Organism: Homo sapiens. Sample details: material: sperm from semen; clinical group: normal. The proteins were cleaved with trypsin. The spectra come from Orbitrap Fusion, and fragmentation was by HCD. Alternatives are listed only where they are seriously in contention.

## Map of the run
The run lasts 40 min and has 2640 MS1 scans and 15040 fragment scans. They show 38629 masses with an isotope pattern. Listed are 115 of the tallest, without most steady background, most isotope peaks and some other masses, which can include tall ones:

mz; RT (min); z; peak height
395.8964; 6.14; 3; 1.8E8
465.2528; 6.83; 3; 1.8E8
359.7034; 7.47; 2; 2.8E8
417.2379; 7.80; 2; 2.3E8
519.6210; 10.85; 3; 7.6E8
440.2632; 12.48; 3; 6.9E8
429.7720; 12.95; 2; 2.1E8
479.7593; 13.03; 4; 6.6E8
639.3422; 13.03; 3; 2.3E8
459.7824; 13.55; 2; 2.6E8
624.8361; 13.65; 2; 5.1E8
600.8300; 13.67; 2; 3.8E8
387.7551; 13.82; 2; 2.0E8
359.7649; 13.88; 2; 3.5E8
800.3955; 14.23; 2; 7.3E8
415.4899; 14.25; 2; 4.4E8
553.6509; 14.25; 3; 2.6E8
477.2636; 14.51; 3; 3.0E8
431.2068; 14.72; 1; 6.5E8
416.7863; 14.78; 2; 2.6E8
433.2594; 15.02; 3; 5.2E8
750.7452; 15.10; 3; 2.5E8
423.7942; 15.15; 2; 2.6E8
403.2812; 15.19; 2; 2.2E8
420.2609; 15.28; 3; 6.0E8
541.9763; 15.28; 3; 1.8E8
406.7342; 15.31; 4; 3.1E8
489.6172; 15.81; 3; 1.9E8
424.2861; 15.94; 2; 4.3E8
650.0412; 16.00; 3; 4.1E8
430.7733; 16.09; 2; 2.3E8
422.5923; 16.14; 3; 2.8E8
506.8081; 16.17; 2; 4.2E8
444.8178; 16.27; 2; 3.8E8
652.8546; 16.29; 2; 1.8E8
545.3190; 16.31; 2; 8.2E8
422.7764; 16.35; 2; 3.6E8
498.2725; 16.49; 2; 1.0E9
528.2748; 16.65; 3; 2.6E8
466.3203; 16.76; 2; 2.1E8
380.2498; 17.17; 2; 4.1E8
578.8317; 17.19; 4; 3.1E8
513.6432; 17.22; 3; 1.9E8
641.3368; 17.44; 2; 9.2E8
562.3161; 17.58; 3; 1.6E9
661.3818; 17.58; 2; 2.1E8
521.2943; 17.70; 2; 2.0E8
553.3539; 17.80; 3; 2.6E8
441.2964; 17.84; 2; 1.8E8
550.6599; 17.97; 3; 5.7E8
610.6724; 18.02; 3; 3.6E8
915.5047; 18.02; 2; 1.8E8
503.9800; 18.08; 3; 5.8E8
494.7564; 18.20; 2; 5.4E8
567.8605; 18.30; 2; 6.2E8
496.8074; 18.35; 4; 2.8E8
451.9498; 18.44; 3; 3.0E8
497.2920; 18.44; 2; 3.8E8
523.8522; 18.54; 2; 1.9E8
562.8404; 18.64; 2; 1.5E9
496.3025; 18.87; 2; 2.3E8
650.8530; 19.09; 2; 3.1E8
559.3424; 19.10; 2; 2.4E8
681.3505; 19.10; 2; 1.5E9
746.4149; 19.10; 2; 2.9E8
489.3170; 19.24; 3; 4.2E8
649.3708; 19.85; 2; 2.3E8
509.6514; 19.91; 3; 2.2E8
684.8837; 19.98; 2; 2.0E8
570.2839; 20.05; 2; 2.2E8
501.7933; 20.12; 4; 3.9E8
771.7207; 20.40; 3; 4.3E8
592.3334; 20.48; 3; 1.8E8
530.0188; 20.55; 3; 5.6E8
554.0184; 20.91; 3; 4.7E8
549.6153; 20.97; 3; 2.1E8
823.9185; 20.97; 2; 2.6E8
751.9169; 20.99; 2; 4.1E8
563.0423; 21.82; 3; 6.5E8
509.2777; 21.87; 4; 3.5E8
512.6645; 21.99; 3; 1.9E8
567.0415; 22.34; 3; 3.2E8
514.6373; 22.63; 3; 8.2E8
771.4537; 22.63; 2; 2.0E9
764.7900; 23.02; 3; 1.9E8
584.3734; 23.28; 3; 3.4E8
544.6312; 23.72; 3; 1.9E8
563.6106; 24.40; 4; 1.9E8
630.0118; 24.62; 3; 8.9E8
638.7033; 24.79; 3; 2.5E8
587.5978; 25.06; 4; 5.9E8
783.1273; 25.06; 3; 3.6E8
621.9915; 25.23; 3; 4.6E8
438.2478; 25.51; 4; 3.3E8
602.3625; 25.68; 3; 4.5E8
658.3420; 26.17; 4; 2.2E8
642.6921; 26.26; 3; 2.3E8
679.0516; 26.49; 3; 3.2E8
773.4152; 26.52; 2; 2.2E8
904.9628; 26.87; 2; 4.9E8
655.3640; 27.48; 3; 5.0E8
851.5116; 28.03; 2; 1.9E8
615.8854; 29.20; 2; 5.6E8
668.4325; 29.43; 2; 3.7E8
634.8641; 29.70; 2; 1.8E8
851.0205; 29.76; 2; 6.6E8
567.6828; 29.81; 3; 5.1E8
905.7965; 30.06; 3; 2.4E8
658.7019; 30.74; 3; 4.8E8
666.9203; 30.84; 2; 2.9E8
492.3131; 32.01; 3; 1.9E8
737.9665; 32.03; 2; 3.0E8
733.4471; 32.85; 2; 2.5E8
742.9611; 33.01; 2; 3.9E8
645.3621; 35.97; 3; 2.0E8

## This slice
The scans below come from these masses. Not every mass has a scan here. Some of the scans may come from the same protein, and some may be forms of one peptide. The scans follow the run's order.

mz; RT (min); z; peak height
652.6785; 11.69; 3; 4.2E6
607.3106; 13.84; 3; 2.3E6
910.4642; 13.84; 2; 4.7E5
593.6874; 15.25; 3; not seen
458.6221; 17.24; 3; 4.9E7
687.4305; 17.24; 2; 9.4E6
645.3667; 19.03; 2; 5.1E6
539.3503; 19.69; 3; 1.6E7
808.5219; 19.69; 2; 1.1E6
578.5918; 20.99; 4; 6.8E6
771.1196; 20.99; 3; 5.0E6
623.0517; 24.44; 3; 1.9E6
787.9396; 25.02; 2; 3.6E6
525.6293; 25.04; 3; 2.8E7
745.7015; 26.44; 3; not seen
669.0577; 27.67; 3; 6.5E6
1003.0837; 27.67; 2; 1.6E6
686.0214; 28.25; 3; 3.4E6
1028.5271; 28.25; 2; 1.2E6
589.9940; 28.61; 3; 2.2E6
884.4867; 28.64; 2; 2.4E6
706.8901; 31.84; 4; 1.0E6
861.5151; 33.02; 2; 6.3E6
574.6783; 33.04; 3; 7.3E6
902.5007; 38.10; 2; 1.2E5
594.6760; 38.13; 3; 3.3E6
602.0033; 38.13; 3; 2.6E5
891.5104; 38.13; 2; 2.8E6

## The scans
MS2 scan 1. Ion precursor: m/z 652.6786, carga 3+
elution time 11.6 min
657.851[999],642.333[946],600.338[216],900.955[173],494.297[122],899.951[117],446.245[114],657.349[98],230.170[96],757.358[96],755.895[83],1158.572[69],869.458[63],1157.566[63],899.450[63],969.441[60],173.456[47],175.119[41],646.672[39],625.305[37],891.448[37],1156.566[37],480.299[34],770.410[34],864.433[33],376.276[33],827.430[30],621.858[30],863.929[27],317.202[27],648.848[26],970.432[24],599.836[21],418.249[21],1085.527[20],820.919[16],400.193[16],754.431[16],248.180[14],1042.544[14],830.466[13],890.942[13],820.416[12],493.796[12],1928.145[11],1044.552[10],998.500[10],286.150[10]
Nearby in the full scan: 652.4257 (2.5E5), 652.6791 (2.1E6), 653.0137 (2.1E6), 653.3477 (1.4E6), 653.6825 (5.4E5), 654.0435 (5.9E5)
Best candidate: (+229.16)-SEPSK(+229.16)PDDPQNQR (99%)
From: Fibrous sheath-interacting protein 2 (FSIP2, Q5CZC0)
Peak annotations:
* 657.851 = b8 2+
* 642.333 = y5
* 600.338 = b7 2+
* 494.297 = b5 2+
* 446.245 = b2
* 230.170 = whole tag
* 757.358 = y6
* 755.895 = y11 2+
* 869.458 = internal PSK(+229.16)PDD
* 969.441 = y8
* 175.119 = y1
* 646.672 = precursor-H2O 3+
* 625.305 = y5-NH3
* 770.410 = b10 2+
* 827.430 = b11 2+
* 317.202 = b1
* 648.848 = b8-H2O 2+
* 418.249 = a2
* 820.919 = y12 2+ iso1
* 400.193 = y3-NH3
* 754.431 = internal PSK(+229.16)PD
* 820.416 = y12 2+
* 286.150 = y2-NH3

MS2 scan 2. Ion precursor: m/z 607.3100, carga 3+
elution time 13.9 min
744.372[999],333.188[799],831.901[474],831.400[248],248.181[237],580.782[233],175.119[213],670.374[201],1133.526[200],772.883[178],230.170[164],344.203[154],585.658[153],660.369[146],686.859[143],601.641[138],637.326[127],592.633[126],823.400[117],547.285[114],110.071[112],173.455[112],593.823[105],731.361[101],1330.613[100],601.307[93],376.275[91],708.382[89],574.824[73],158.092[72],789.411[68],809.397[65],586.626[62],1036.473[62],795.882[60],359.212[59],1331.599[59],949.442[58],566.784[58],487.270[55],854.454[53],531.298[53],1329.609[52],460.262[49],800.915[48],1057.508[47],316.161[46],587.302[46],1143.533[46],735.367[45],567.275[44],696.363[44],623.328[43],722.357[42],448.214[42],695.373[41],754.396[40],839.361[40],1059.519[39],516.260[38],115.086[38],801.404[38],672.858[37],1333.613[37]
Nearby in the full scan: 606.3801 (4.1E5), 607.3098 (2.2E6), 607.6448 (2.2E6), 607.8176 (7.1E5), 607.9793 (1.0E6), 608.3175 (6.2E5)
Best candidate: (+229.16)-ETARPSC(+57.02)EIVDGTR (99%)
From: Golgi-specific brefeldin A-resistance guanine nucleotide exchange factor 1 (GBF1, Q92538)
Peak annotations:
* 744.372 = b11 2+
* 333.188 = y3
* 580.782 = b8 2+
* 175.119 = y1
* 670.374 = b4-NH3
* 1133.526 = y10
* 772.883 = b12 2+
* 230.170 = whole tag
* 344.203 = b4 2+
* 660.369 = y6
* 686.859 = b10 2+
* 601.641 = precursor-NH3 3+
* 637.326 = b9 2+
* 823.400 = b13 2+
* 547.285 = y5
* 731.361 = y13 2+
* 601.307 = precursor-H2O 3+
* 158.092 = y1-NH3
* 789.411 = y7
* 1036.473 = y9
* 359.212 = b1
* 949.442 = y8
* 854.454 = b6-NH3
* 531.298 = b3
* 460.262 = b2
* 316.161 = y3-NH3
* 1143.533 = b8-NH3
* 735.367 = b11-H2O 2+
* 722.357 = y13-H2O 2+
* 448.214 = y4
* 516.260 = b7 2+

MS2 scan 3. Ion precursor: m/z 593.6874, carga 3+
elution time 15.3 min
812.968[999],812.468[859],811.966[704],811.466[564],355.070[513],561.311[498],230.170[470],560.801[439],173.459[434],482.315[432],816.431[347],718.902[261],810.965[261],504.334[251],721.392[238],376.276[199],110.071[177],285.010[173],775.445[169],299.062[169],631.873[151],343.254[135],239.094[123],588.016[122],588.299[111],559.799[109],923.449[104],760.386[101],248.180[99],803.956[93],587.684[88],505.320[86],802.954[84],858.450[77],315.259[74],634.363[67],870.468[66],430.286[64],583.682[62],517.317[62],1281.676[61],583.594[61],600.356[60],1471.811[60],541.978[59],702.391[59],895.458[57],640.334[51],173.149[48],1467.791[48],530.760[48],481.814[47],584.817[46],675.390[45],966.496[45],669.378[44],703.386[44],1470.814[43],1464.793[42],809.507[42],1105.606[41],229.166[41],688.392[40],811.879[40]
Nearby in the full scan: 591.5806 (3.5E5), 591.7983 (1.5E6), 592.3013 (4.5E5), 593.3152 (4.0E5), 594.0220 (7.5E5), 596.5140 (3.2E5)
Best candidate: (+229.16)-ISSPSDTK(+229.16)EK(+229.16) (99%)
From: Fibrous sheath-interacting protein 2 (FSIP2, Q5CZC0)
Peak annotations:
* 230.170 = whole tag
* 482.315 = y4 2+
* 816.431 = b6
* 718.902 = y9 2+
* 376.276 = y1
* 631.873 = y7 2+
* 343.254 = b1
* 588.016 = precursor-NH3 3+
* 587.684 = precursor-H2O 3+
* 505.320 = y2
* 315.259 = a1
* 430.286 = b2
* 517.317 = b3
* 702.391 = b9 2+
* 675.390 = y8 2+

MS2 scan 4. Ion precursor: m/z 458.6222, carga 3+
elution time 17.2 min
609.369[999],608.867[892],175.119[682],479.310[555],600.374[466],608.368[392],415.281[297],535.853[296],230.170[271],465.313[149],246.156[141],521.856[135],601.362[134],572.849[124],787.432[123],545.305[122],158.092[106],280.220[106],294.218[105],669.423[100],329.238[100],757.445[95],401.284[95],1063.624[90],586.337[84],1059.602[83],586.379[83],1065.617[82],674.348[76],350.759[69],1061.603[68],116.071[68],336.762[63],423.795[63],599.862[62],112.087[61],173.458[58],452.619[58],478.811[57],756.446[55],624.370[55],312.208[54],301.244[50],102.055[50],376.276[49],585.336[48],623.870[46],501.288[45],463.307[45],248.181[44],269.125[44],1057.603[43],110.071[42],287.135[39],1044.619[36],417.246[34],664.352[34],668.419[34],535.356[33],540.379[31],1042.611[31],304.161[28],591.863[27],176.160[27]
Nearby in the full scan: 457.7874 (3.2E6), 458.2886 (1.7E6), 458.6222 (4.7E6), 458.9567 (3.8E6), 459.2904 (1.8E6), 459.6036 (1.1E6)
Best candidate: (+229.16)-K(+229.16)LEQLER (99%)
From: Fibrous sheath-interacting protein 2 (FSIP2, Q5CZC0)
Peak annotations:
* 175.119 = y1
* 479.310 = b4 2+
* 600.374 = b6 2+
* 415.281 = b3 2+
* 535.853 = b5 2+
* 230.170 = whole tag
* 787.432 = y6
* 545.305 = y4
* 158.092 = y1-NH3
* 294.218 = b1 2+
* 674.348 = y5
* 350.759 = b2 2+
* 112.087 = Imm-R-NH3
* 452.619 = precursor-H2O 3+
* 102.055 = Imm-E
* 287.135 = y2-NH3
* 417.246 = y3
* 304.161 = y2
* 591.863 = b6-NH3 2+

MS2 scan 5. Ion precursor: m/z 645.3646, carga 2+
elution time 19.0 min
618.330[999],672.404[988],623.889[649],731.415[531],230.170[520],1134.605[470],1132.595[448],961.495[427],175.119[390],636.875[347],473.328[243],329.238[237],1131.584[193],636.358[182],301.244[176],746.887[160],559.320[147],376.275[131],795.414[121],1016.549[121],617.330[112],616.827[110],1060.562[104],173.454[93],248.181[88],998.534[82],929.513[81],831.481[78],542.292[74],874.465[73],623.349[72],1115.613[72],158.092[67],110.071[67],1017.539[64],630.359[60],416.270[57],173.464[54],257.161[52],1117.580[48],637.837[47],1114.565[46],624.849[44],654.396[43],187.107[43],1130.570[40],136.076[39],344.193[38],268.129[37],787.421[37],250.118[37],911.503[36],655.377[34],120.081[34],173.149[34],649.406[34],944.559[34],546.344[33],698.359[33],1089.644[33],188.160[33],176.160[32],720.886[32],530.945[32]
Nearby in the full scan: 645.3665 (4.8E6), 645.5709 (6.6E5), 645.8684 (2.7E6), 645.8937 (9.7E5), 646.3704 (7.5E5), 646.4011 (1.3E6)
Best candidate: (+229.16)-VSSDLPTSVR (99%)
From: Fibrous sheath-interacting protein 2 (FSIP2, Q5CZC0)
Peak annotations:
* 618.330 = b4
* 672.404 = y6
* 731.415 = b5
* 230.170 = whole tag
* 961.495 = y9
* 175.119 = y1
* 329.238 = b1
* 636.358 = precursor-H2O 2+
* 301.244 = a1
* 559.320 = y5
* 1016.549 = b8
* 998.534 = b8-H2O
* 929.513 = b7
* 542.292 = y5-NH3
* 874.465 = y8
* 1115.613 = b9
* 158.092 = y1-NH3
* 416.270 = b2
* 257.161 = y2-NH3
* 654.396 = y6-H2O
* 187.107 = internal SV
* 344.193 = y3-NH3
* 911.503 = b7-H2O
* 655.377 = y6-NH3

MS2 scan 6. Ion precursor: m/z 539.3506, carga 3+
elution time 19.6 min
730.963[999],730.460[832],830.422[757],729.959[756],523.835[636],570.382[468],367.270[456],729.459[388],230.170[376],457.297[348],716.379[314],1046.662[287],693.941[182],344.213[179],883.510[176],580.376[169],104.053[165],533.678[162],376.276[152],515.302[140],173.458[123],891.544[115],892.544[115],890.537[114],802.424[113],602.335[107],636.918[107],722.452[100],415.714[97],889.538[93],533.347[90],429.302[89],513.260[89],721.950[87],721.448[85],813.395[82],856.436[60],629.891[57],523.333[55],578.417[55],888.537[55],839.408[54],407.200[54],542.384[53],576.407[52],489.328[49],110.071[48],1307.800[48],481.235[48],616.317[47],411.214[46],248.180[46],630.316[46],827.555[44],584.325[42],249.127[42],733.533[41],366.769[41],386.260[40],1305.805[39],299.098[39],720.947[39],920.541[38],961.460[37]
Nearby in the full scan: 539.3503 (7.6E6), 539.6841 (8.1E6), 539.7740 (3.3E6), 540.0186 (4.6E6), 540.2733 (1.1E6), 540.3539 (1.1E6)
Best candidate: (+229.16)-NLIPTDK(+229.16)K(+229.16) (99%)
From: Fibrous sheath-interacting protein 2 (FSIP2, Q5CZC0)
Peak annotations:
* 523.835 = y5 2+
* 570.382 = b3
* 367.270 = y2 2+
* 230.170 = whole tag
* 457.297 = b2
* 1046.662 = y5
* 344.213 = b1
* 883.510 = b6
* 580.376 = y6 2+
* 533.678 = precursor-NH3 3+
* 376.276 = y1
* 636.918 = y7 2+
* 533.347 = precursor-H2O 3+
* 429.302 = a2
* 542.384 = a3
* 733.533 = y2

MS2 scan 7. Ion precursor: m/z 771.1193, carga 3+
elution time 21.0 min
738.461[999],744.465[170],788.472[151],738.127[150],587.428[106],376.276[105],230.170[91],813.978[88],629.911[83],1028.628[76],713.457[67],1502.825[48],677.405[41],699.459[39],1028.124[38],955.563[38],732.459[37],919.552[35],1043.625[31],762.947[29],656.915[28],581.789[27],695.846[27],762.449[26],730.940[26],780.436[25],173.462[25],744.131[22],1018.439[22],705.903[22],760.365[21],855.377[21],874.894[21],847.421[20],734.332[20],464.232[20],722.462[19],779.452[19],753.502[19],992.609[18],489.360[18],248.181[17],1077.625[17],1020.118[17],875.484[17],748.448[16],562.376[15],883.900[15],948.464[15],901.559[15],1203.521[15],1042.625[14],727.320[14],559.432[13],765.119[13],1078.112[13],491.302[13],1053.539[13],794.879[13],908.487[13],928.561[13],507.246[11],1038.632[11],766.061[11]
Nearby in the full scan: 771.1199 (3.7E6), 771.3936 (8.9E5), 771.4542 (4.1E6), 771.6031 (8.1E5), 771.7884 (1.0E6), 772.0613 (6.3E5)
Best candidate: (+229.16)-K(+229.16)PS(+79.97)SDK(+229.16)IPSIDK(+229.16) (95%); (+229.16)-K(+229.16)PSS(+79.97)DK(+229.16)IPSIDK(+229.16) (5%)
From: Fibrous sheath-interacting protein 2 (FSIP2, Q5CZC0)
Peak annotations under the best match:
* 738.461 = precursor-H3PO4 3+
* 788.472 = y5
* 587.428 = b1
* 376.276 = y1
* 230.170 = whole tag
* 813.978 = y11-H3PO4 2+
* 629.911 = y7 2+
* 713.457 = b7-H3PO4 2+
* 955.563 = b5-H3PO4
* 919.552 = b11-H3PO4 2+
* 762.947 = b7 2+ iso1
* 656.915 = b6-H3PO4 2+
* 762.449 = b7 2+
* 730.940 = y9 2+
* 705.903 = b6 2+
* 753.502 = b3-H3PO4
* 901.559 = y6
* 727.320 = internal S(+79.97)SDK(+229.16)
* 559.432 = a1
* 765.119 = precursor-H2O 3+
* 491.302 = y2
* 1053.539 = b5

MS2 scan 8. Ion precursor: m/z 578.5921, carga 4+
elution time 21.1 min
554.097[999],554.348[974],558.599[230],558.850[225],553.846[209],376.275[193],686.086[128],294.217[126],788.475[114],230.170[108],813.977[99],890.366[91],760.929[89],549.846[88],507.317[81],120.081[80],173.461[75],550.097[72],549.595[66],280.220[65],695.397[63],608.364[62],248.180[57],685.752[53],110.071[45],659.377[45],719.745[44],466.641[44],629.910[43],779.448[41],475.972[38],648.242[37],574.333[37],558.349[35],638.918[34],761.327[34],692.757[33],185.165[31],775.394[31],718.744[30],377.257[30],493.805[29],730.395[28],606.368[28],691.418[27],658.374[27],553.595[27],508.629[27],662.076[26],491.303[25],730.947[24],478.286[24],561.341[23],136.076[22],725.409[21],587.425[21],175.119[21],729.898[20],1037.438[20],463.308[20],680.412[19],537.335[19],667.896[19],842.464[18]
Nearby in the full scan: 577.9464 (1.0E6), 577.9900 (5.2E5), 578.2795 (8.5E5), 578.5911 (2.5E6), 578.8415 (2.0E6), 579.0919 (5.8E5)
Same neutral mass as scan 7, in a different charge state and at about the same time. The peaks in common include that scan's b1, y1, y2, y5, y7 2+ and y9 2+.
Best candidate: (+229.16)-K(+229.16)PS(+79.97)SDK(+229.16)IPSIDK(+229.16) (85%); (+229.16)-K(+229.16)PSS(+79.97)DK(+229.16)IPSIDK(+229.16) (10%)
From: Fibrous sheath-interacting protein 2 (FSIP2, Q5CZC0)
Peak annotations under the best match:
* 554.097 = precursor-H3PO4 4+
* 554.348 = precursor-H3PO4 4+ iso1
* 376.275 = y1
* 294.217 = b1 2+
* 788.475 = y5
* 230.170 = whole tag
* 813.977 = y11-H3PO4 2+
* 629.910 = y7 2+
* 574.333 = precursor-NH3 4+
* 377.257 = b3-H3PO4 2+
* 691.418 = y4
* 508.629 = b7 3+
* 491.303 = y2
* 730.947 = y9 2+
* 478.286 = b5-H3PO4 2+
* 587.425 = b1

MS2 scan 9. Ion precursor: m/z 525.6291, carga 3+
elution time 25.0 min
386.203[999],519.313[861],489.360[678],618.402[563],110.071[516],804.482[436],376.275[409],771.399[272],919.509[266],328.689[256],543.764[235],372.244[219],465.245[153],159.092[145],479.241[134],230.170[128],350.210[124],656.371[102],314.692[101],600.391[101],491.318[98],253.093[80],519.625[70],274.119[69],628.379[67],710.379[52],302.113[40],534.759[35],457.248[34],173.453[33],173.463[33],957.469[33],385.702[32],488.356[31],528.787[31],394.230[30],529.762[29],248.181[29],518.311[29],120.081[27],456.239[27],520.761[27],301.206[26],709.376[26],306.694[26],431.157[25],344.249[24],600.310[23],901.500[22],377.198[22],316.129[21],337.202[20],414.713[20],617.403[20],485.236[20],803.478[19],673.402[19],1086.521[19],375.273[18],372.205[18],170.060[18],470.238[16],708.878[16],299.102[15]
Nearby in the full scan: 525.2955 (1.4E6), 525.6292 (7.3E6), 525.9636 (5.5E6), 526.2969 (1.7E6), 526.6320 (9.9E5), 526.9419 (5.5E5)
Best candidate: (+229.16)-AAFHDWELK(+229.16) (99%)
From: Fibrous sheath-interacting protein 2 (FSIP2, Q5CZC0)
Peak annotations:
* 386.203 = b5 2+
* 519.313 = b3
* 489.360 = y2
* 618.402 = y3
* 110.071 = Imm-H
* 804.482 = y4
* 376.275 = y1
* 771.399 = b5
* 919.509 = y5
* 328.689 = b4 2+
* 543.764 = b7 2+
* 372.244 = b2
* 159.092 = Imm-W
* 479.241 = b6 2+
* 230.170 = whole tag
* 656.371 = b4
* 600.391 = y3-H2O
* 491.318 = a3
* 253.093 = internal HD
* 519.625 = precursor-H2O 3+
* 274.119 = internal DW-CO
* 628.379 = a4
* 302.113 = internal DW
* 534.759 = b7-H2O 2+
* 957.469 = b6
* 528.787 = y6 2+
* 394.230 = y4-NH3 2+
* 120.081 = Imm-F
* 301.206 = b1
* 431.157 = internal DWE
* 344.249 = a2
* 600.310 = b8 2+
* 901.500 = y5-H2O
* 377.198 = b5-H2O 2+
* 316.129 = internal WE
* 1086.521 = b7
* 470.238 = b6-H2O 2+

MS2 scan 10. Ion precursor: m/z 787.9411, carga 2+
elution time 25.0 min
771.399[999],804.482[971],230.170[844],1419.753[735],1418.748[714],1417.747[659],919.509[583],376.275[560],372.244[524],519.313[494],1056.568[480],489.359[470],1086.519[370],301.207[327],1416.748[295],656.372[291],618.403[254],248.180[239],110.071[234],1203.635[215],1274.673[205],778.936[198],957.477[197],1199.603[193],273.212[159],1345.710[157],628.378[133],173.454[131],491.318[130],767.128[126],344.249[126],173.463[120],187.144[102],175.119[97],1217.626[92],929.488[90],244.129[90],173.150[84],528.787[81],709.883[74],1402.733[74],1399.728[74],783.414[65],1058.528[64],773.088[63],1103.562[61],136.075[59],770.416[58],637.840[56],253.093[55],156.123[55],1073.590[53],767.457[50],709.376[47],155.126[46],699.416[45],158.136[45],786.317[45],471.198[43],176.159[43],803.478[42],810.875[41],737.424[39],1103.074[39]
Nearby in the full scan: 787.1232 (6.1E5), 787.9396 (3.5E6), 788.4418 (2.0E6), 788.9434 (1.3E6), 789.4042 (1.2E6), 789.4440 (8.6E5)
The same neutral mass as scan 9, in a different charge state and at about the same time. The peaks in common include that scan's b6, b7, y1, y2, y3, y4, y5 and y6 2+.
Best candidate: (+229.16)-AAFHDWELK(+229.16) (99%)
From: Fibrous sheath-interacting protein 2 (FSIP2, Q5CZC0)
Peak annotations:
* 771.399 = b5
* 804.482 = y4
* 230.170 = whole tag
* 919.509 = y5
* 376.275 = y1
* 372.244 = b2
* 519.313 = b3
* 1056.568 = y6
* 489.359 = y2
* 1086.519 = b7
* 301.207 = b1
* 656.372 = b4
* 618.403 = y3
* 110.071 = Imm-H
* 1203.635 = y7
* 1274.673 = y8
* 778.936 = precursor-H2O 2+
* 957.477 = b6
* 1199.603 = b8
* 273.212 = a1
* 628.378 = a4
* 491.318 = a3
* 344.249 = a2
* 929.488 = a6
* 528.787 = y6 2+
* 1058.528 = a7
* 637.840 = y8 2+
* 253.093 = internal HD
* 471.198 = internal AFHD

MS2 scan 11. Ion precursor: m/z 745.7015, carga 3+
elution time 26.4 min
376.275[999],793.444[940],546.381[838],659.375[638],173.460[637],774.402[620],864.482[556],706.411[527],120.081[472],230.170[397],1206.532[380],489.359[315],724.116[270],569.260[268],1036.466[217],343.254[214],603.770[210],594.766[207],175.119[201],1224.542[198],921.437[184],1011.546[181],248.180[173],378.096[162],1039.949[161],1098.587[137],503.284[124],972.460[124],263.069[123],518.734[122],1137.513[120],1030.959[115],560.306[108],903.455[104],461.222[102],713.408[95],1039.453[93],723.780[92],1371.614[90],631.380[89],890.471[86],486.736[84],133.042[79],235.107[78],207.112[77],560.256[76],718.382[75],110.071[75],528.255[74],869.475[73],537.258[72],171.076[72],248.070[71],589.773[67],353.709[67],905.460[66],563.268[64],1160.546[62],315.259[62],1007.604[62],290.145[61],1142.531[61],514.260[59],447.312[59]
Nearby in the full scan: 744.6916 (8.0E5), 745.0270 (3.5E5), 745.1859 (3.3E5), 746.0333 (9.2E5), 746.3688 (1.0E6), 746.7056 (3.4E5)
Best candidate: (+229.16)-LC(+57.02)GVDM(+15.99)DTSFASC(+57.02)GLK(+229.16) (99%)
From: Fibrous sheath-interacting protein 2 (FSIP2, Q5CZC0)
Peak annotations:
* 376.275 = y1
* 793.444 = y5
* 546.381 = y3
* 659.375 = b4
* 774.402 = b5
* 864.482 = y6
* 706.411 = y4
* 120.081 = Imm-F
* 230.170 = whole tag
* 1206.532 = b9-H2O
* 489.359 = y2
* 1036.466 = b7
* 343.254 = b1
* 1224.542 = b9
* 921.437 = b6
* 1011.546 = y7
* 378.096 = internal DM(+15.99)D
* 1098.587 = y8
* 503.284 = b2
* 972.460 = b7-CH4SO
* 263.069 = internal DM(+15.99)
* 1137.513 = b8
* 560.306 = b3
* 1371.614 = b10
* 631.380 = a4
* 133.042 = Imm-C(cam)
* 235.107 = internal SF
* 207.112 = internal SF-CO
* 248.070 = internal SC(+57.02)
* 353.709 = y4 2+
* 1160.546 = b9-CH4SO
* 315.259 = a1

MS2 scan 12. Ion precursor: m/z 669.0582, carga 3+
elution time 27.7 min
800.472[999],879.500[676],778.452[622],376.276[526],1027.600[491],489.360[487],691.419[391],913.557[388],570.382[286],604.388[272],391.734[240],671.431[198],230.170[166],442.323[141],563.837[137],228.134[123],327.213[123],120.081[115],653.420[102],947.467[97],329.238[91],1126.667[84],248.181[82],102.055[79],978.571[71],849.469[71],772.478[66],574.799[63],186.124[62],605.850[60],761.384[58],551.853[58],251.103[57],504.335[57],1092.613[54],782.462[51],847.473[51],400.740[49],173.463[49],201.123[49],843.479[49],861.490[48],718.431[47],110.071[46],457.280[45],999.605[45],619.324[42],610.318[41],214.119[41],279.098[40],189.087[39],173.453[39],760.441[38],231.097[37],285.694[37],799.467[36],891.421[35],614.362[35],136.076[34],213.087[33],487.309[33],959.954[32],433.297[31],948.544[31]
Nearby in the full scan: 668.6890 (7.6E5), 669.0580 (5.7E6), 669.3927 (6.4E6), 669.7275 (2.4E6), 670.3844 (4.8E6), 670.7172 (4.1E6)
Best candidate: (+229.16)-VIQTELNVTSSDLK(+229.16) (99%)
From: Fibrous sheath-interacting protein 2 (FSIP2, Q5CZC0)
Peak annotations:
* 800.472 = b5
* 879.500 = y6
* 778.452 = y5
* 376.276 = y1
* 1027.600 = b7
* 489.360 = y2
* 691.419 = y4
* 913.557 = b6
* 570.382 = b3
* 604.388 = y3
* 671.431 = b4
* 230.170 = whole tag
* 442.323 = b2
* 228.134 = internal LN
* 653.420 = b4-H2O
* 329.238 = b1
* 1126.667 = b8
* 102.055 = Imm-E
* 978.571 = y7
* 772.478 = a5
* 186.124 = internal NV-CO
* 1092.613 = y8
* 782.462 = b5-H2O
* 201.123 = internal VT
* 861.490 = y6-H2O
* 999.605 = a7
* 214.119 = internal NV
* 189.087 = internal TS
* 760.441 = y5-H2O
* 231.097 = internal TE
* 213.087 = internal TE-H2O

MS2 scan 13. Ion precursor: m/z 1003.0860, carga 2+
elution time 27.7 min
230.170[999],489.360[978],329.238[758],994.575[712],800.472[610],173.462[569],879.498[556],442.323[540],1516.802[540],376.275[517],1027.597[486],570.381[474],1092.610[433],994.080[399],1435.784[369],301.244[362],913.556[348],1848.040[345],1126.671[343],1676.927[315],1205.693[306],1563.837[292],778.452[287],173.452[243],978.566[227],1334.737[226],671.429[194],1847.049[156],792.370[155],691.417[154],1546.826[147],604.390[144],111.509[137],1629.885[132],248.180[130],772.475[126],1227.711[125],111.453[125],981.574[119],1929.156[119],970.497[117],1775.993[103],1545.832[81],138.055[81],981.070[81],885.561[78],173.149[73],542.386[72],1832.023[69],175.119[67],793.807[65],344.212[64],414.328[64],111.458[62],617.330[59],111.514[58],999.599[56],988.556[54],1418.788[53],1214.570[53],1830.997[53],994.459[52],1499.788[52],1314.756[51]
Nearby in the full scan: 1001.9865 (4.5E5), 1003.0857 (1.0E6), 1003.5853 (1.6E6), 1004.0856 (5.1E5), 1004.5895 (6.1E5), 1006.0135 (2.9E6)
Same neutral mass as scan 12, at another charge and at about the same time. Shared peaks include scan 12's y1, y2, y3, y4, y5, y6, y7 and y8.
Best candidate: (+229.16)-VIQTELNVTSSDLK(+229.16) (99%)
From: Fibrous sheath-interacting protein 2 (FSIP2, Q5CZC0)
Peak annotations:
* 230.170 = whole tag
* 489.360 = y2
* 329.238 = b1
* 994.575 = precursor-NH3 2+
* 800.472 = b5
* 879.498 = y6
* 442.323 = b2
* 1516.802 = b12
* 376.275 = y1
* 1027.597 = b7
* 570.381 = b3
* 1092.610 = y8
* 994.080 = precursor-H2O 2+
* 1435.784 = y11
* 301.244 = a1
* 913.556 = b6
* 1126.671 = b8
* 1676.927 = y13
* 1205.693 = y9
* 1563.837 = y12
* 778.452 = y5
* 978.566 = y7
* 1334.737 = y10
* 671.429 = b4
* 691.417 = y4
* 1546.826 = y12-NH3
* 604.390 = y3
* 1629.885 = b13
* 772.475 = a5
* 1227.711 = b9
* 1545.832 = y12-H2O
* 885.561 = a6
* 542.386 = a3
* 414.328 = a2
* 999.599 = a7
* 1499.788 = b12-NH3
* 1314.756 = b10

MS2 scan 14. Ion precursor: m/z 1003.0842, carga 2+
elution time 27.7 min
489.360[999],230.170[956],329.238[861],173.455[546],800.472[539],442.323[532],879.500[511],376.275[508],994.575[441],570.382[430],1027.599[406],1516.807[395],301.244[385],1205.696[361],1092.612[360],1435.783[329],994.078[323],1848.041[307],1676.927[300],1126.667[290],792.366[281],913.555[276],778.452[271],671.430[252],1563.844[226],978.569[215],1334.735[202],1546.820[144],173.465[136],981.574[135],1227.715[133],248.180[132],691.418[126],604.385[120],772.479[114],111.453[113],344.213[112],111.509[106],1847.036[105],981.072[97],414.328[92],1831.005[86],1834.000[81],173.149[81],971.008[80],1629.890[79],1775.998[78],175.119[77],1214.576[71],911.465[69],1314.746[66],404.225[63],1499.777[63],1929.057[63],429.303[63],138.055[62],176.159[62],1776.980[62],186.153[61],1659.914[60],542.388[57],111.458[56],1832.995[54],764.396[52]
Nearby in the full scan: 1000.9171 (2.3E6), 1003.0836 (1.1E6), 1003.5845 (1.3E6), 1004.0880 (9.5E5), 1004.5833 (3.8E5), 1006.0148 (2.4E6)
The same neutral mass as scan 12, at another charge and at about the same time. Recurring here: scan 12's y1, y2, y3, y4, y5, y6, y7 and y8.
Best candidate: (+229.16)-VIQTELNVTSSDLK(+229.16) (99%)
From: Fibrous sheath-interacting protein 2 (FSIP2, Q5CZC0)
Peak annotations:
* 489.360 = y2
* 230.170 = whole tag
* 329.238 = b1
* 800.472 = b5
* 442.323 = b2
* 879.500 = y6
* 376.275 = y1
* 994.575 = precursor-NH3 2+
* 570.382 = b3
* 1027.599 = b7
* 1516.807 = b12
* 301.244 = a1
* 1205.696 = y9
* 1092.612 = y8
* 1435.783 = y11
* 994.078 = precursor-H2O 2+
* 1676.927 = y13
* 1126.667 = b8
* 913.555 = b6
* 778.452 = y5
* 671.430 = b4
* 1563.844 = y12
* 978.569 = y7
* 1334.735 = y10
* 1546.820 = y12-NH3
* 1227.715 = b9
* 691.418 = y4
* 604.385 = y3
* 772.479 = a5
* 414.328 = a2
* 1629.890 = b13
* 1314.746 = b10
* 1499.777 = b12-NH3
* 1659.914 = y13-NH3
* 542.388 = a3

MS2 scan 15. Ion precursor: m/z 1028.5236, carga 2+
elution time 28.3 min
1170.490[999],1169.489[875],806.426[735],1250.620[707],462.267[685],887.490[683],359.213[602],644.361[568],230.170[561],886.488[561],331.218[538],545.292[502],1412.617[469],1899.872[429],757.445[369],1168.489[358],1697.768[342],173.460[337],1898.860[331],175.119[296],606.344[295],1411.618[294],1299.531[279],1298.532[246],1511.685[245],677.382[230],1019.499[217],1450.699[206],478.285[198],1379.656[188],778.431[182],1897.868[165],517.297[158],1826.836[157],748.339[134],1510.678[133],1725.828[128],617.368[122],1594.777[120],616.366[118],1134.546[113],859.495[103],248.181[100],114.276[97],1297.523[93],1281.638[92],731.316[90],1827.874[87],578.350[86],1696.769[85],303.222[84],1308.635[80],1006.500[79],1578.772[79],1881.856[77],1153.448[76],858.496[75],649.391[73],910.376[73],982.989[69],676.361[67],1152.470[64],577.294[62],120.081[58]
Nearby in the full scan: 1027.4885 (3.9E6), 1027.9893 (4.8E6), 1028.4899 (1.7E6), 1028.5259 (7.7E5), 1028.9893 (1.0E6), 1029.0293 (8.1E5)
Best candidate: (+229.16)-TFQAEPC(+57.02)AFVVDTSVR (99%)
From: Fibrous sheath-interacting protein 2 (FSIP2, Q5CZC0)
Peak annotations:
* 806.426 = b5
* 1250.620 = y11
* 462.267 = y4
* 230.170 = whole tag
* 331.218 = b1
* 175.119 = y1
* 606.344 = b3
* 677.382 = b4
* 1450.699 = y13
* 478.285 = b2
* 1379.656 = y12
* 778.431 = a5
* 1725.828 = y15
* 1594.777 = b12
* 1134.546 = b8
* 578.350 = a3
* 303.222 = a1
* 1578.772 = y14
* 649.391 = a4
* 676.361 = y6
* 577.294 = y5
* 120.081 = Imm-F
Apparently also in the isolation window: (+229.16)-EWVLEPYC(+57.02)PSTC(+57.02)QR, charge 2, m/z 1027.49; its peaks: b2 545.292, b3 644.361, y6 748.339, b4 757.445, b5 886.488, y9 1168.489, y10 1297.523

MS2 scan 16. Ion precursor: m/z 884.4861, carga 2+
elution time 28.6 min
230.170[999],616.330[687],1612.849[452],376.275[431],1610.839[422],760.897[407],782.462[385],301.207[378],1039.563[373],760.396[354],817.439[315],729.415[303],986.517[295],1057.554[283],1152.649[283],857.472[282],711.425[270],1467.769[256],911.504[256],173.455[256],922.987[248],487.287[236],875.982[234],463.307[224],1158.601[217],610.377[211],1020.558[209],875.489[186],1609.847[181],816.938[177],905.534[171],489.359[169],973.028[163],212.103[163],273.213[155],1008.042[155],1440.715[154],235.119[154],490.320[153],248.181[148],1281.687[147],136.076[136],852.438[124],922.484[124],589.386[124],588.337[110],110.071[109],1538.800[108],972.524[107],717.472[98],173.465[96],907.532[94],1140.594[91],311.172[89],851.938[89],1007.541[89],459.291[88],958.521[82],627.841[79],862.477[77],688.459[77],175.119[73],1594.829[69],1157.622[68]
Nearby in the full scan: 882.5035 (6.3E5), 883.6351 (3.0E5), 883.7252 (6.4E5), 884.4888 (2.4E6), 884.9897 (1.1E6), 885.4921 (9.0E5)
Best candidate: (+229.16)-AWEIQEATFSK(+229.16) (99%)
From: Fibrous sheath-interacting protein 2 (FSIP2, Q5CZC0)
Peak annotations:
* 230.170 = whole tag
* 616.330 = b3
* 376.275 = y1
* 782.462 = y5
* 301.207 = b1
* 1039.563 = y7
* 729.415 = b4
* 986.517 = b6
* 1057.554 = b7
* 1152.649 = y8
* 857.472 = b5
* 711.425 = y4
* 1467.769 = y10
* 911.504 = y6
* 487.287 = b2
* 875.982 = precursor-NH3 2+
* 463.307 = y2
* 1158.601 = b8
* 610.377 = y3
* 875.489 = precursor-H2O 2+
* 273.213 = a1
* 1281.687 = y9
* 588.337 = a3
* 1140.594 = b8-H2O
* 459.291 = a2
* 958.521 = a6

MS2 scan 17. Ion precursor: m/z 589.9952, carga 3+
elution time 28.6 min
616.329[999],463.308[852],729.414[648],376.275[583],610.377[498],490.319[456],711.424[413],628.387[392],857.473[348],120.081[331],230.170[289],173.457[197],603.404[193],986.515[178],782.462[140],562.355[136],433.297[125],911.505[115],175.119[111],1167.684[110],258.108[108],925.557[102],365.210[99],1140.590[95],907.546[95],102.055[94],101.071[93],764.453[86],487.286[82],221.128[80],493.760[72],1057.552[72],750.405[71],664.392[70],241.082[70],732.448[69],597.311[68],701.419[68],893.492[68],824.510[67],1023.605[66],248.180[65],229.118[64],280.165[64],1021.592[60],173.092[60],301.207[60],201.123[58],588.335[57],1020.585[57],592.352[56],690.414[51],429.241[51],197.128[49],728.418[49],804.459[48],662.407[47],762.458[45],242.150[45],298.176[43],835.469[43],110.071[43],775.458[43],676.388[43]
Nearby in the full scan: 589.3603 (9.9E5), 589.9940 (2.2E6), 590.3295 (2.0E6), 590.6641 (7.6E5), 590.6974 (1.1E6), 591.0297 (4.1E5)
Same neutral mass as scan 16, at another charge and at about the same time. Shared peaks include scan 16's b6, b7, y1, y2, y3, y4, y5 and y6.
Best candidate: (+229.16)-AWEIQEATFSK(+229.16) (99%)
From: Fibrous sheath-interacting protein 2 (FSIP2, Q5CZC0)
Peak annotations:
* 616.329 = b3
* 463.308 = y2
* 729.414 = b4
* 376.275 = y1
* 610.377 = y3
* 711.424 = y4
* 857.473 = b5
* 120.081 = Imm-F
* 230.170 = whole tag
* 986.515 = b6
* 782.462 = y5
* 911.505 = y6
* 258.108 = internal QE
* 1140.590 = b8-H2O
* 102.055 = Imm-E
* 101.071 = Imm-Q
* 764.453 = y5-H2O
* 487.286 = b2
* 1057.552 = b7
* 701.419 = a4
* 893.492 = y6-H2O
* 173.092 = internal AT
* 301.207 = b1
* 588.335 = a3
* 242.150 = internal IQ

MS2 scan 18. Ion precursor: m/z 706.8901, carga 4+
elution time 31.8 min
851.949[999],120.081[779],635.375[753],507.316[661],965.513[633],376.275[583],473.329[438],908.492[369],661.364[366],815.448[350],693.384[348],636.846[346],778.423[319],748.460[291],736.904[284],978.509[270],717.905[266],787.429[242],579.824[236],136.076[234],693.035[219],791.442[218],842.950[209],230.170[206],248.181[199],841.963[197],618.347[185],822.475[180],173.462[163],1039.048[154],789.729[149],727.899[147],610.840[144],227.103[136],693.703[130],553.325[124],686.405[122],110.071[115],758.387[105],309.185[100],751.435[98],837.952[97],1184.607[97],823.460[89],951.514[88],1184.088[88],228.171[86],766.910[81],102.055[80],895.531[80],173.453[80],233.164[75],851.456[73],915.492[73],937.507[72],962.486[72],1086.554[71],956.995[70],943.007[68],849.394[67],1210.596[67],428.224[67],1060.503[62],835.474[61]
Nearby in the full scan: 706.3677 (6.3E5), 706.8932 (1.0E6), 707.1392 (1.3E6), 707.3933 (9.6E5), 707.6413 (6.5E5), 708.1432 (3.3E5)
Best candidate: (+229.16)-TK(+229.16)EPEDNLSTELNFLQMK(+229.16) (99%)
From: Fibrous sheath-interacting protein 2 (FSIP2, Q5CZC0)
Peak annotations:
* 851.949 = b11 2+
* 120.081 = Imm-F
* 635.375 = y3
* 507.316 = y2
* 965.513 = b13 2+
* 376.275 = y1
* 908.492 = b12 2+
* 693.384 = b8 2+
* 636.846 = b7 2+
* 778.423 = b10-H2O 2+
* 748.460 = y4
* 736.904 = b9 2+
* 787.429 = b10 2+
* 579.824 = b6 2+
* 842.950 = b11-H2O 2+
* 230.170 = whole tag
* 618.347 = y3-NH3
* 1039.048 = b14 2+
* 727.899 = b9-H2O 2+
* 227.103 = internal EP
* 102.055 = Imm-E
* 895.531 = y5
* 956.995 = b13-NH3 2+

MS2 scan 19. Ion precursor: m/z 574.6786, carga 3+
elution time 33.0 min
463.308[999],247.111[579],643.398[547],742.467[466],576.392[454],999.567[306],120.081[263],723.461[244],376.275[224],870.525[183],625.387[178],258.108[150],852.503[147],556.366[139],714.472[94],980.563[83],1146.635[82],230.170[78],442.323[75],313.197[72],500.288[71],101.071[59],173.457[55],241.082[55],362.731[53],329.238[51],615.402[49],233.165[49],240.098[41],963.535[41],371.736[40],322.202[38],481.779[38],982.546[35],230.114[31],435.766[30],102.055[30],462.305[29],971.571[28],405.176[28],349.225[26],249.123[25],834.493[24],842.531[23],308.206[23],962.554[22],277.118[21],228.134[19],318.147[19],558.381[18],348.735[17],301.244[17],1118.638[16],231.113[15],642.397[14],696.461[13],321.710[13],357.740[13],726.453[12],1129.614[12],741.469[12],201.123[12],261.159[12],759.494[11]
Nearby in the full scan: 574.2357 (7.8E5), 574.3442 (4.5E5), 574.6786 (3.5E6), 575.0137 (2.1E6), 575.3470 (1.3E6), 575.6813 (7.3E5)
Best candidate: (+229.16)-VLNSVQEFISK(+229.16) (99%)
From: Fibrous sheath-interacting protein 2 (FSIP2, Q5CZC0)
Peak annotations:
* 463.308 = y2
* 643.398 = b4
* 742.467 = b5
* 576.392 = y3
* 999.567 = b7
* 120.081 = Imm-F
* 723.461 = y4
* 376.275 = y1
* 870.525 = b6
* 625.387 = b4-H2O
* 258.108 = internal QE
* 852.503 = y5
* 556.366 = b3
* 714.472 = a5
* 980.563 = y6
* 1146.635 = b8
* 230.170 = whole tag
* 442.323 = b2
* 101.071 = Imm-Q
* 329.238 = b1
* 615.402 = a4
* 233.165 = internal FI-CO
* 240.098 = internal QE-H2O
* 963.535 = y6-NH3
* 481.779 = y6-H2O 2+
* 982.546 = b7-NH3
* 230.114 = internal QE-CO
* 102.055 = Imm-E
* 971.571 = a7
* 405.176 = internal QEF
* 249.123 = internal EF-CO
* 834.493 = y5-H2O
* 842.531 = a6
* 962.554 = y6-H2O
* 277.118 = internal EF
* 228.134 = internal LN
* 558.381 = y3-H2O
* 301.244 = a1
* 1118.638 = a8
* 1129.614 = b8-NH3
* 201.123 = internal IS
* 261.159 = internal FI

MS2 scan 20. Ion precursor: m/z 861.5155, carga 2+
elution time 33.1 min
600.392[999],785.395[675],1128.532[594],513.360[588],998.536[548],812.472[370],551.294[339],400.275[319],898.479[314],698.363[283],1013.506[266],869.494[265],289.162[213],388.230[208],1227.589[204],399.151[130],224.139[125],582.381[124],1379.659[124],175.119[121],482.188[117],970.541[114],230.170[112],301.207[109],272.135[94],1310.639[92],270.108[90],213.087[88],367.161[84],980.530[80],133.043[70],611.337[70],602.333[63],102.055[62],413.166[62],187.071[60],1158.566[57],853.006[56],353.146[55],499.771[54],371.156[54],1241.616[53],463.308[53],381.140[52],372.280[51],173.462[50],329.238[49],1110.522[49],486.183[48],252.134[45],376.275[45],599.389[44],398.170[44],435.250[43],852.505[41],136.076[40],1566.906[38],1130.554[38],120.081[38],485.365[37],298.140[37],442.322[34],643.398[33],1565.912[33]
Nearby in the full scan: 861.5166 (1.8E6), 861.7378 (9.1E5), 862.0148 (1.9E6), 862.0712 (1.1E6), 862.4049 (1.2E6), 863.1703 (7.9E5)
The same neutral mass as scan 19, in a different charge state and at about the same time. Shared peaks include that scan's b1, b2, b4, y1, y2 and y5.
Best candidate: (+229.16)-VLNSVQEFISK(+229.16) (90%)
From: Fibrous sheath-interacting protein 2 (FSIP2, Q5CZC0)
Peak annotations:
* 230.170 = whole tag
* 102.055 = Imm-E
* 853.006 = precursor-NH3 2+
* 463.308 = y2
* 329.238 = b1
* 376.275 = y1
* 852.505 = y5
* 120.081 = Imm-F
* 442.322 = b2
* 643.398 = b4

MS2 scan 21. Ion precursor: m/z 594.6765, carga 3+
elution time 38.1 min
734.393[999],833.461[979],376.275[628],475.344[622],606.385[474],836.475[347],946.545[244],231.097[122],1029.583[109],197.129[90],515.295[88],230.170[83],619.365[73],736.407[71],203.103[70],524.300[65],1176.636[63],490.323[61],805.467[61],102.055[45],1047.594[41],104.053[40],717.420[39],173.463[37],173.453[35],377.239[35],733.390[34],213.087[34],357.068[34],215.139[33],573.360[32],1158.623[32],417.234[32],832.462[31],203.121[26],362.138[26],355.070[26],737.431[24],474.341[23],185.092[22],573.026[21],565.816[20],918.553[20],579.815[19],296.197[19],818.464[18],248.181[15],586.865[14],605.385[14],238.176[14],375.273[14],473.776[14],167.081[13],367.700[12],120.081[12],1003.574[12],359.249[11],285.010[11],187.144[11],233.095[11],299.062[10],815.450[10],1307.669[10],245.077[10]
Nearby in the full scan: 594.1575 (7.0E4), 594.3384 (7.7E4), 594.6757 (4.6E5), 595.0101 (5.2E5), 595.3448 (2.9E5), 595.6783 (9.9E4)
Best candidate: (+229.16)-FLEDVITEMVK(+229.16) (99%)
From: Fibrous sheath-interacting protein 2 (FSIP2, Q5CZC0)
Peak annotations:
* 734.393 = b4
* 833.461 = b5
* 376.275 = y1
* 475.344 = y2
* 606.385 = y3
* 836.475 = y5
* 946.545 = b6
* 231.097 = internal TE
* 1029.583 = b7-H2O
* 197.129 = internal IT-H2O
* 230.170 = whole tag
* 619.365 = b3
* 203.103 = internal TE-CO
* 1176.636 = b8
* 490.323 = b2
* 805.467 = a5
* 102.055 = Imm-E
* 1047.594 = b7
* 104.053 = Imm-M
* 717.420 = y4-H2O
* 377.239 = b1
* 213.087 = internal TE-H2O
* 215.139 = internal IT
* 1158.623 = b8-H2O
* 362.138 = internal TEM
* 918.553 = a6
* 818.464 = y5-H2O
* 238.176 = y2 2+
* 120.081 = Imm-F
* 359.249 = y1-NH3
* 187.144 = internal IT-CO
* 815.450 = b5-H2O
* 1307.669 = b9
* 245.077 = internal ED

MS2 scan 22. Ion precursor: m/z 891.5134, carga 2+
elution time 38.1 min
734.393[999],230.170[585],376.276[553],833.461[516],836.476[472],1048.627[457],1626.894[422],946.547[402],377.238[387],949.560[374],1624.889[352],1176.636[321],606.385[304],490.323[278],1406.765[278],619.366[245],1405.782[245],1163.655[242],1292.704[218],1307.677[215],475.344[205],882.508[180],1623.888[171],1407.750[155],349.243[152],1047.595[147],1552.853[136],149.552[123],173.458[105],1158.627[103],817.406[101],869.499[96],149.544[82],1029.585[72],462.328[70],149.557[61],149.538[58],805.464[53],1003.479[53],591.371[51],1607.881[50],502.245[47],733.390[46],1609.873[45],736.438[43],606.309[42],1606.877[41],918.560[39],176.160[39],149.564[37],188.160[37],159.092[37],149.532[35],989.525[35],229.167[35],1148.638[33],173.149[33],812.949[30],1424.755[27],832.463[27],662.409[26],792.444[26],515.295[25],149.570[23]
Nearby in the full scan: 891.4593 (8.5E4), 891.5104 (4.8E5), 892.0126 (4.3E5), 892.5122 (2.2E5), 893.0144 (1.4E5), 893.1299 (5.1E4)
Same neutral mass as scan 21, at another charge and at about the same time. The peaks in common include that scan's b6, b7, b8, b9, y1, y2, y3 and y5.
Best candidate: (+229.16)-FLEDVITEMVK(+229.16) (99%)
From: Fibrous sheath-interacting protein 2 (FSIP2, Q5CZC0)
Peak annotations:
* 734.393 = b4
* 230.170 = whole tag
* 376.276 = y1
* 833.461 = b5
* 836.476 = y5
* 1048.627 = y7
* 946.547 = b6
* 377.238 = b1
* 949.560 = y6
* 1176.636 = b8
* 606.385 = y3
* 490.323 = b2
* 619.366 = b3
* 1405.782 = y10
* 1163.655 = y8
* 1292.704 = y9
* 1307.677 = b9
* 475.344 = y2
* 882.508 = precursor-H2O 2+
* 349.243 = a1
* 1047.595 = b7
* 1158.627 = b8-H2O
* 1029.585 = b7-H2O
* 462.328 = a2
* 805.464 = a5
* 591.371 = a3
* 1148.638 = a8

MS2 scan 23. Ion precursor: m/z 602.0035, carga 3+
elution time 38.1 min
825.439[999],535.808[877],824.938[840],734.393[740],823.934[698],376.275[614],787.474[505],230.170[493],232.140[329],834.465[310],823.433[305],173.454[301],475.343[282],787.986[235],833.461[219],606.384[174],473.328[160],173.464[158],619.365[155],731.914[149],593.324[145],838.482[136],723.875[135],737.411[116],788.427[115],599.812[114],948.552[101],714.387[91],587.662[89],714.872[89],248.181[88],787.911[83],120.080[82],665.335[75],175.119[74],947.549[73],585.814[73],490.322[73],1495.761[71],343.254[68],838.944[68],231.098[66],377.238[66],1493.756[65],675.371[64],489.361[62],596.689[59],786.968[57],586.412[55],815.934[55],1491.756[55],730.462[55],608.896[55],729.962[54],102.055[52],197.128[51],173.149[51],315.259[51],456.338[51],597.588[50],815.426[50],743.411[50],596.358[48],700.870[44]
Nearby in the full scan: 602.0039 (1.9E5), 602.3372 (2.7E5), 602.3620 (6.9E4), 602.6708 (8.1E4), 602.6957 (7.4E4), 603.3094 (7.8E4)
Against scan 22, this peptide measures about 21.98 Da heavier. Shared peaks include that scan's b1, b2, b3, b4, b5, y1, y2 and y3.
Best candidate: (+229.16)-FLEDVITEMVK(+229.16) and a sodium ion in place of a proton (+21.982 Da), position not fixed by the fragments (90%)
From: Fibrous sheath-interacting protein 2 (FSIP2, Q5CZC0)
Peak annotations:
* 535.808 = y7 2+
* 734.393 = b4
* 376.275 = y1
* 230.170 = whole tag
* 475.343 = y2
* 833.461 = b5
* 606.384 = y3
* 619.365 = b3
* 593.324 = y8 2+
* 714.387 = y10 2+
* 120.080 = Imm-F
* 490.322 = b2
* 377.238 = b1
* 102.055 = Imm-E

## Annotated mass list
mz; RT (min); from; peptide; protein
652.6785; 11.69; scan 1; (+229.16)-SEPSK(+229.16)PDDPQNQR; FSIP2
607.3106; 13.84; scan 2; (+229.16)-ETARPSC(+57.02)EIVDGTR; GBF1
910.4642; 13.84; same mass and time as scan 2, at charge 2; (+229.16)-ETARPSC(+57.02)EIVDGTR; GBF1
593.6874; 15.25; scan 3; (+229.16)-ISSPSDTK(+229.16)EK(+229.16); FSIP2
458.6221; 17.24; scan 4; (+229.16)-K(+229.16)LEQLER; FSIP2
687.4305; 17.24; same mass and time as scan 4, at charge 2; (+229.16)-K(+229.16)LEQLER; FSIP2
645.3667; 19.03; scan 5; (+229.16)-VSSDLPTSVR; FSIP2
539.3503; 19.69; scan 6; (+229.16)-NLIPTDK(+229.16)K(+229.16); FSIP2
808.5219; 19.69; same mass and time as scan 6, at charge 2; (+229.16)-NLIPTDK(+229.16)K(+229.16); FSIP2
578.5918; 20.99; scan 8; (+229.16)-K(+229.16)PS(+79.97)SDK(+229.16)IPSIDK(+229.16) (site uncertain); FSIP2
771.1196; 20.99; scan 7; (+229.16)-K(+229.16)PS(+79.97)SDK(+229.16)IPSIDK(+229.16) (site uncertain); FSIP2
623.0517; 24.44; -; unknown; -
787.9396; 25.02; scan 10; (+229.16)-AAFHDWELK(+229.16); FSIP2
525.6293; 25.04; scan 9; (+229.16)-AAFHDWELK(+229.16); FSIP2
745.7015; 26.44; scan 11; (+229.16)-LC(+57.02)GVDM(+15.99)DTSFASC(+57.02)GLK(+229.16); FSIP2
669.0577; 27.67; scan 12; (+229.16)-VIQTELNVTSSDLK(+229.16); FSIP2
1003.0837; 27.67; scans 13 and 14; (+229.16)-VIQTELNVTSSDLK(+229.16); FSIP2
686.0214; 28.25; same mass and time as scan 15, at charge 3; (+229.16)-TFQAEPC(+57.02)AFVVDTSVR; FSIP2
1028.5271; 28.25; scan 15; (+229.16)-TFQAEPC(+57.02)AFVVDTSVR; FSIP2
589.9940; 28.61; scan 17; (+229.16)-AWEIQEATFSK(+229.16); FSIP2
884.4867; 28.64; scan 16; (+229.16)-AWEIQEATFSK(+229.16); FSIP2
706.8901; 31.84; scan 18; (+229.16)-TK(+229.16)EPEDNLSTELNFLQMK(+229.16); FSIP2
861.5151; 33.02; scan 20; (+229.16)-VLNSVQEFISK(+229.16); FSIP2
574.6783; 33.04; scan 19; (+229.16)-VLNSVQEFISK(+229.16); FSIP2
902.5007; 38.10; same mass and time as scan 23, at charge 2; (+229.16)-FLEDVITEMVK(+229.16) and a sodium ion in place of a proton (+21.982 Da), position not fixed by the fragments; FSIP2
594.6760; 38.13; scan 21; (+229.16)-FLEDVITEMVK(+229.16); FSIP2
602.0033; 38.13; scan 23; (+229.16)-FLEDVITEMVK(+229.16) and a sodium ion in place of a proton (+21.982 Da), position not fixed by the fragments; FSIP2
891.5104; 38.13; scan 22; (+229.16)-FLEDVITEMVK(+229.16); FSIP2

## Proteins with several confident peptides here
- Scans 1, 3, 4, 5, 6, 7, 8, 9, 10, 11, 12, 13, 14, 15, 16, 17, 18, 19, 20, 21, 22 and 23: 14 peptides of Fibrous sheath-interacting protein 2 (FSIP2, Q5CZC0). These scans cover residues 214-220, 578-593, 962-971, 1061-1069, 1495-1510, 1653-1666, 3202-3211, 3527-3537, 5569-5576, 5763-5775, 5786-5796, 5899-5910, 6033-6050 and 6216-6226 of its 6907 residues.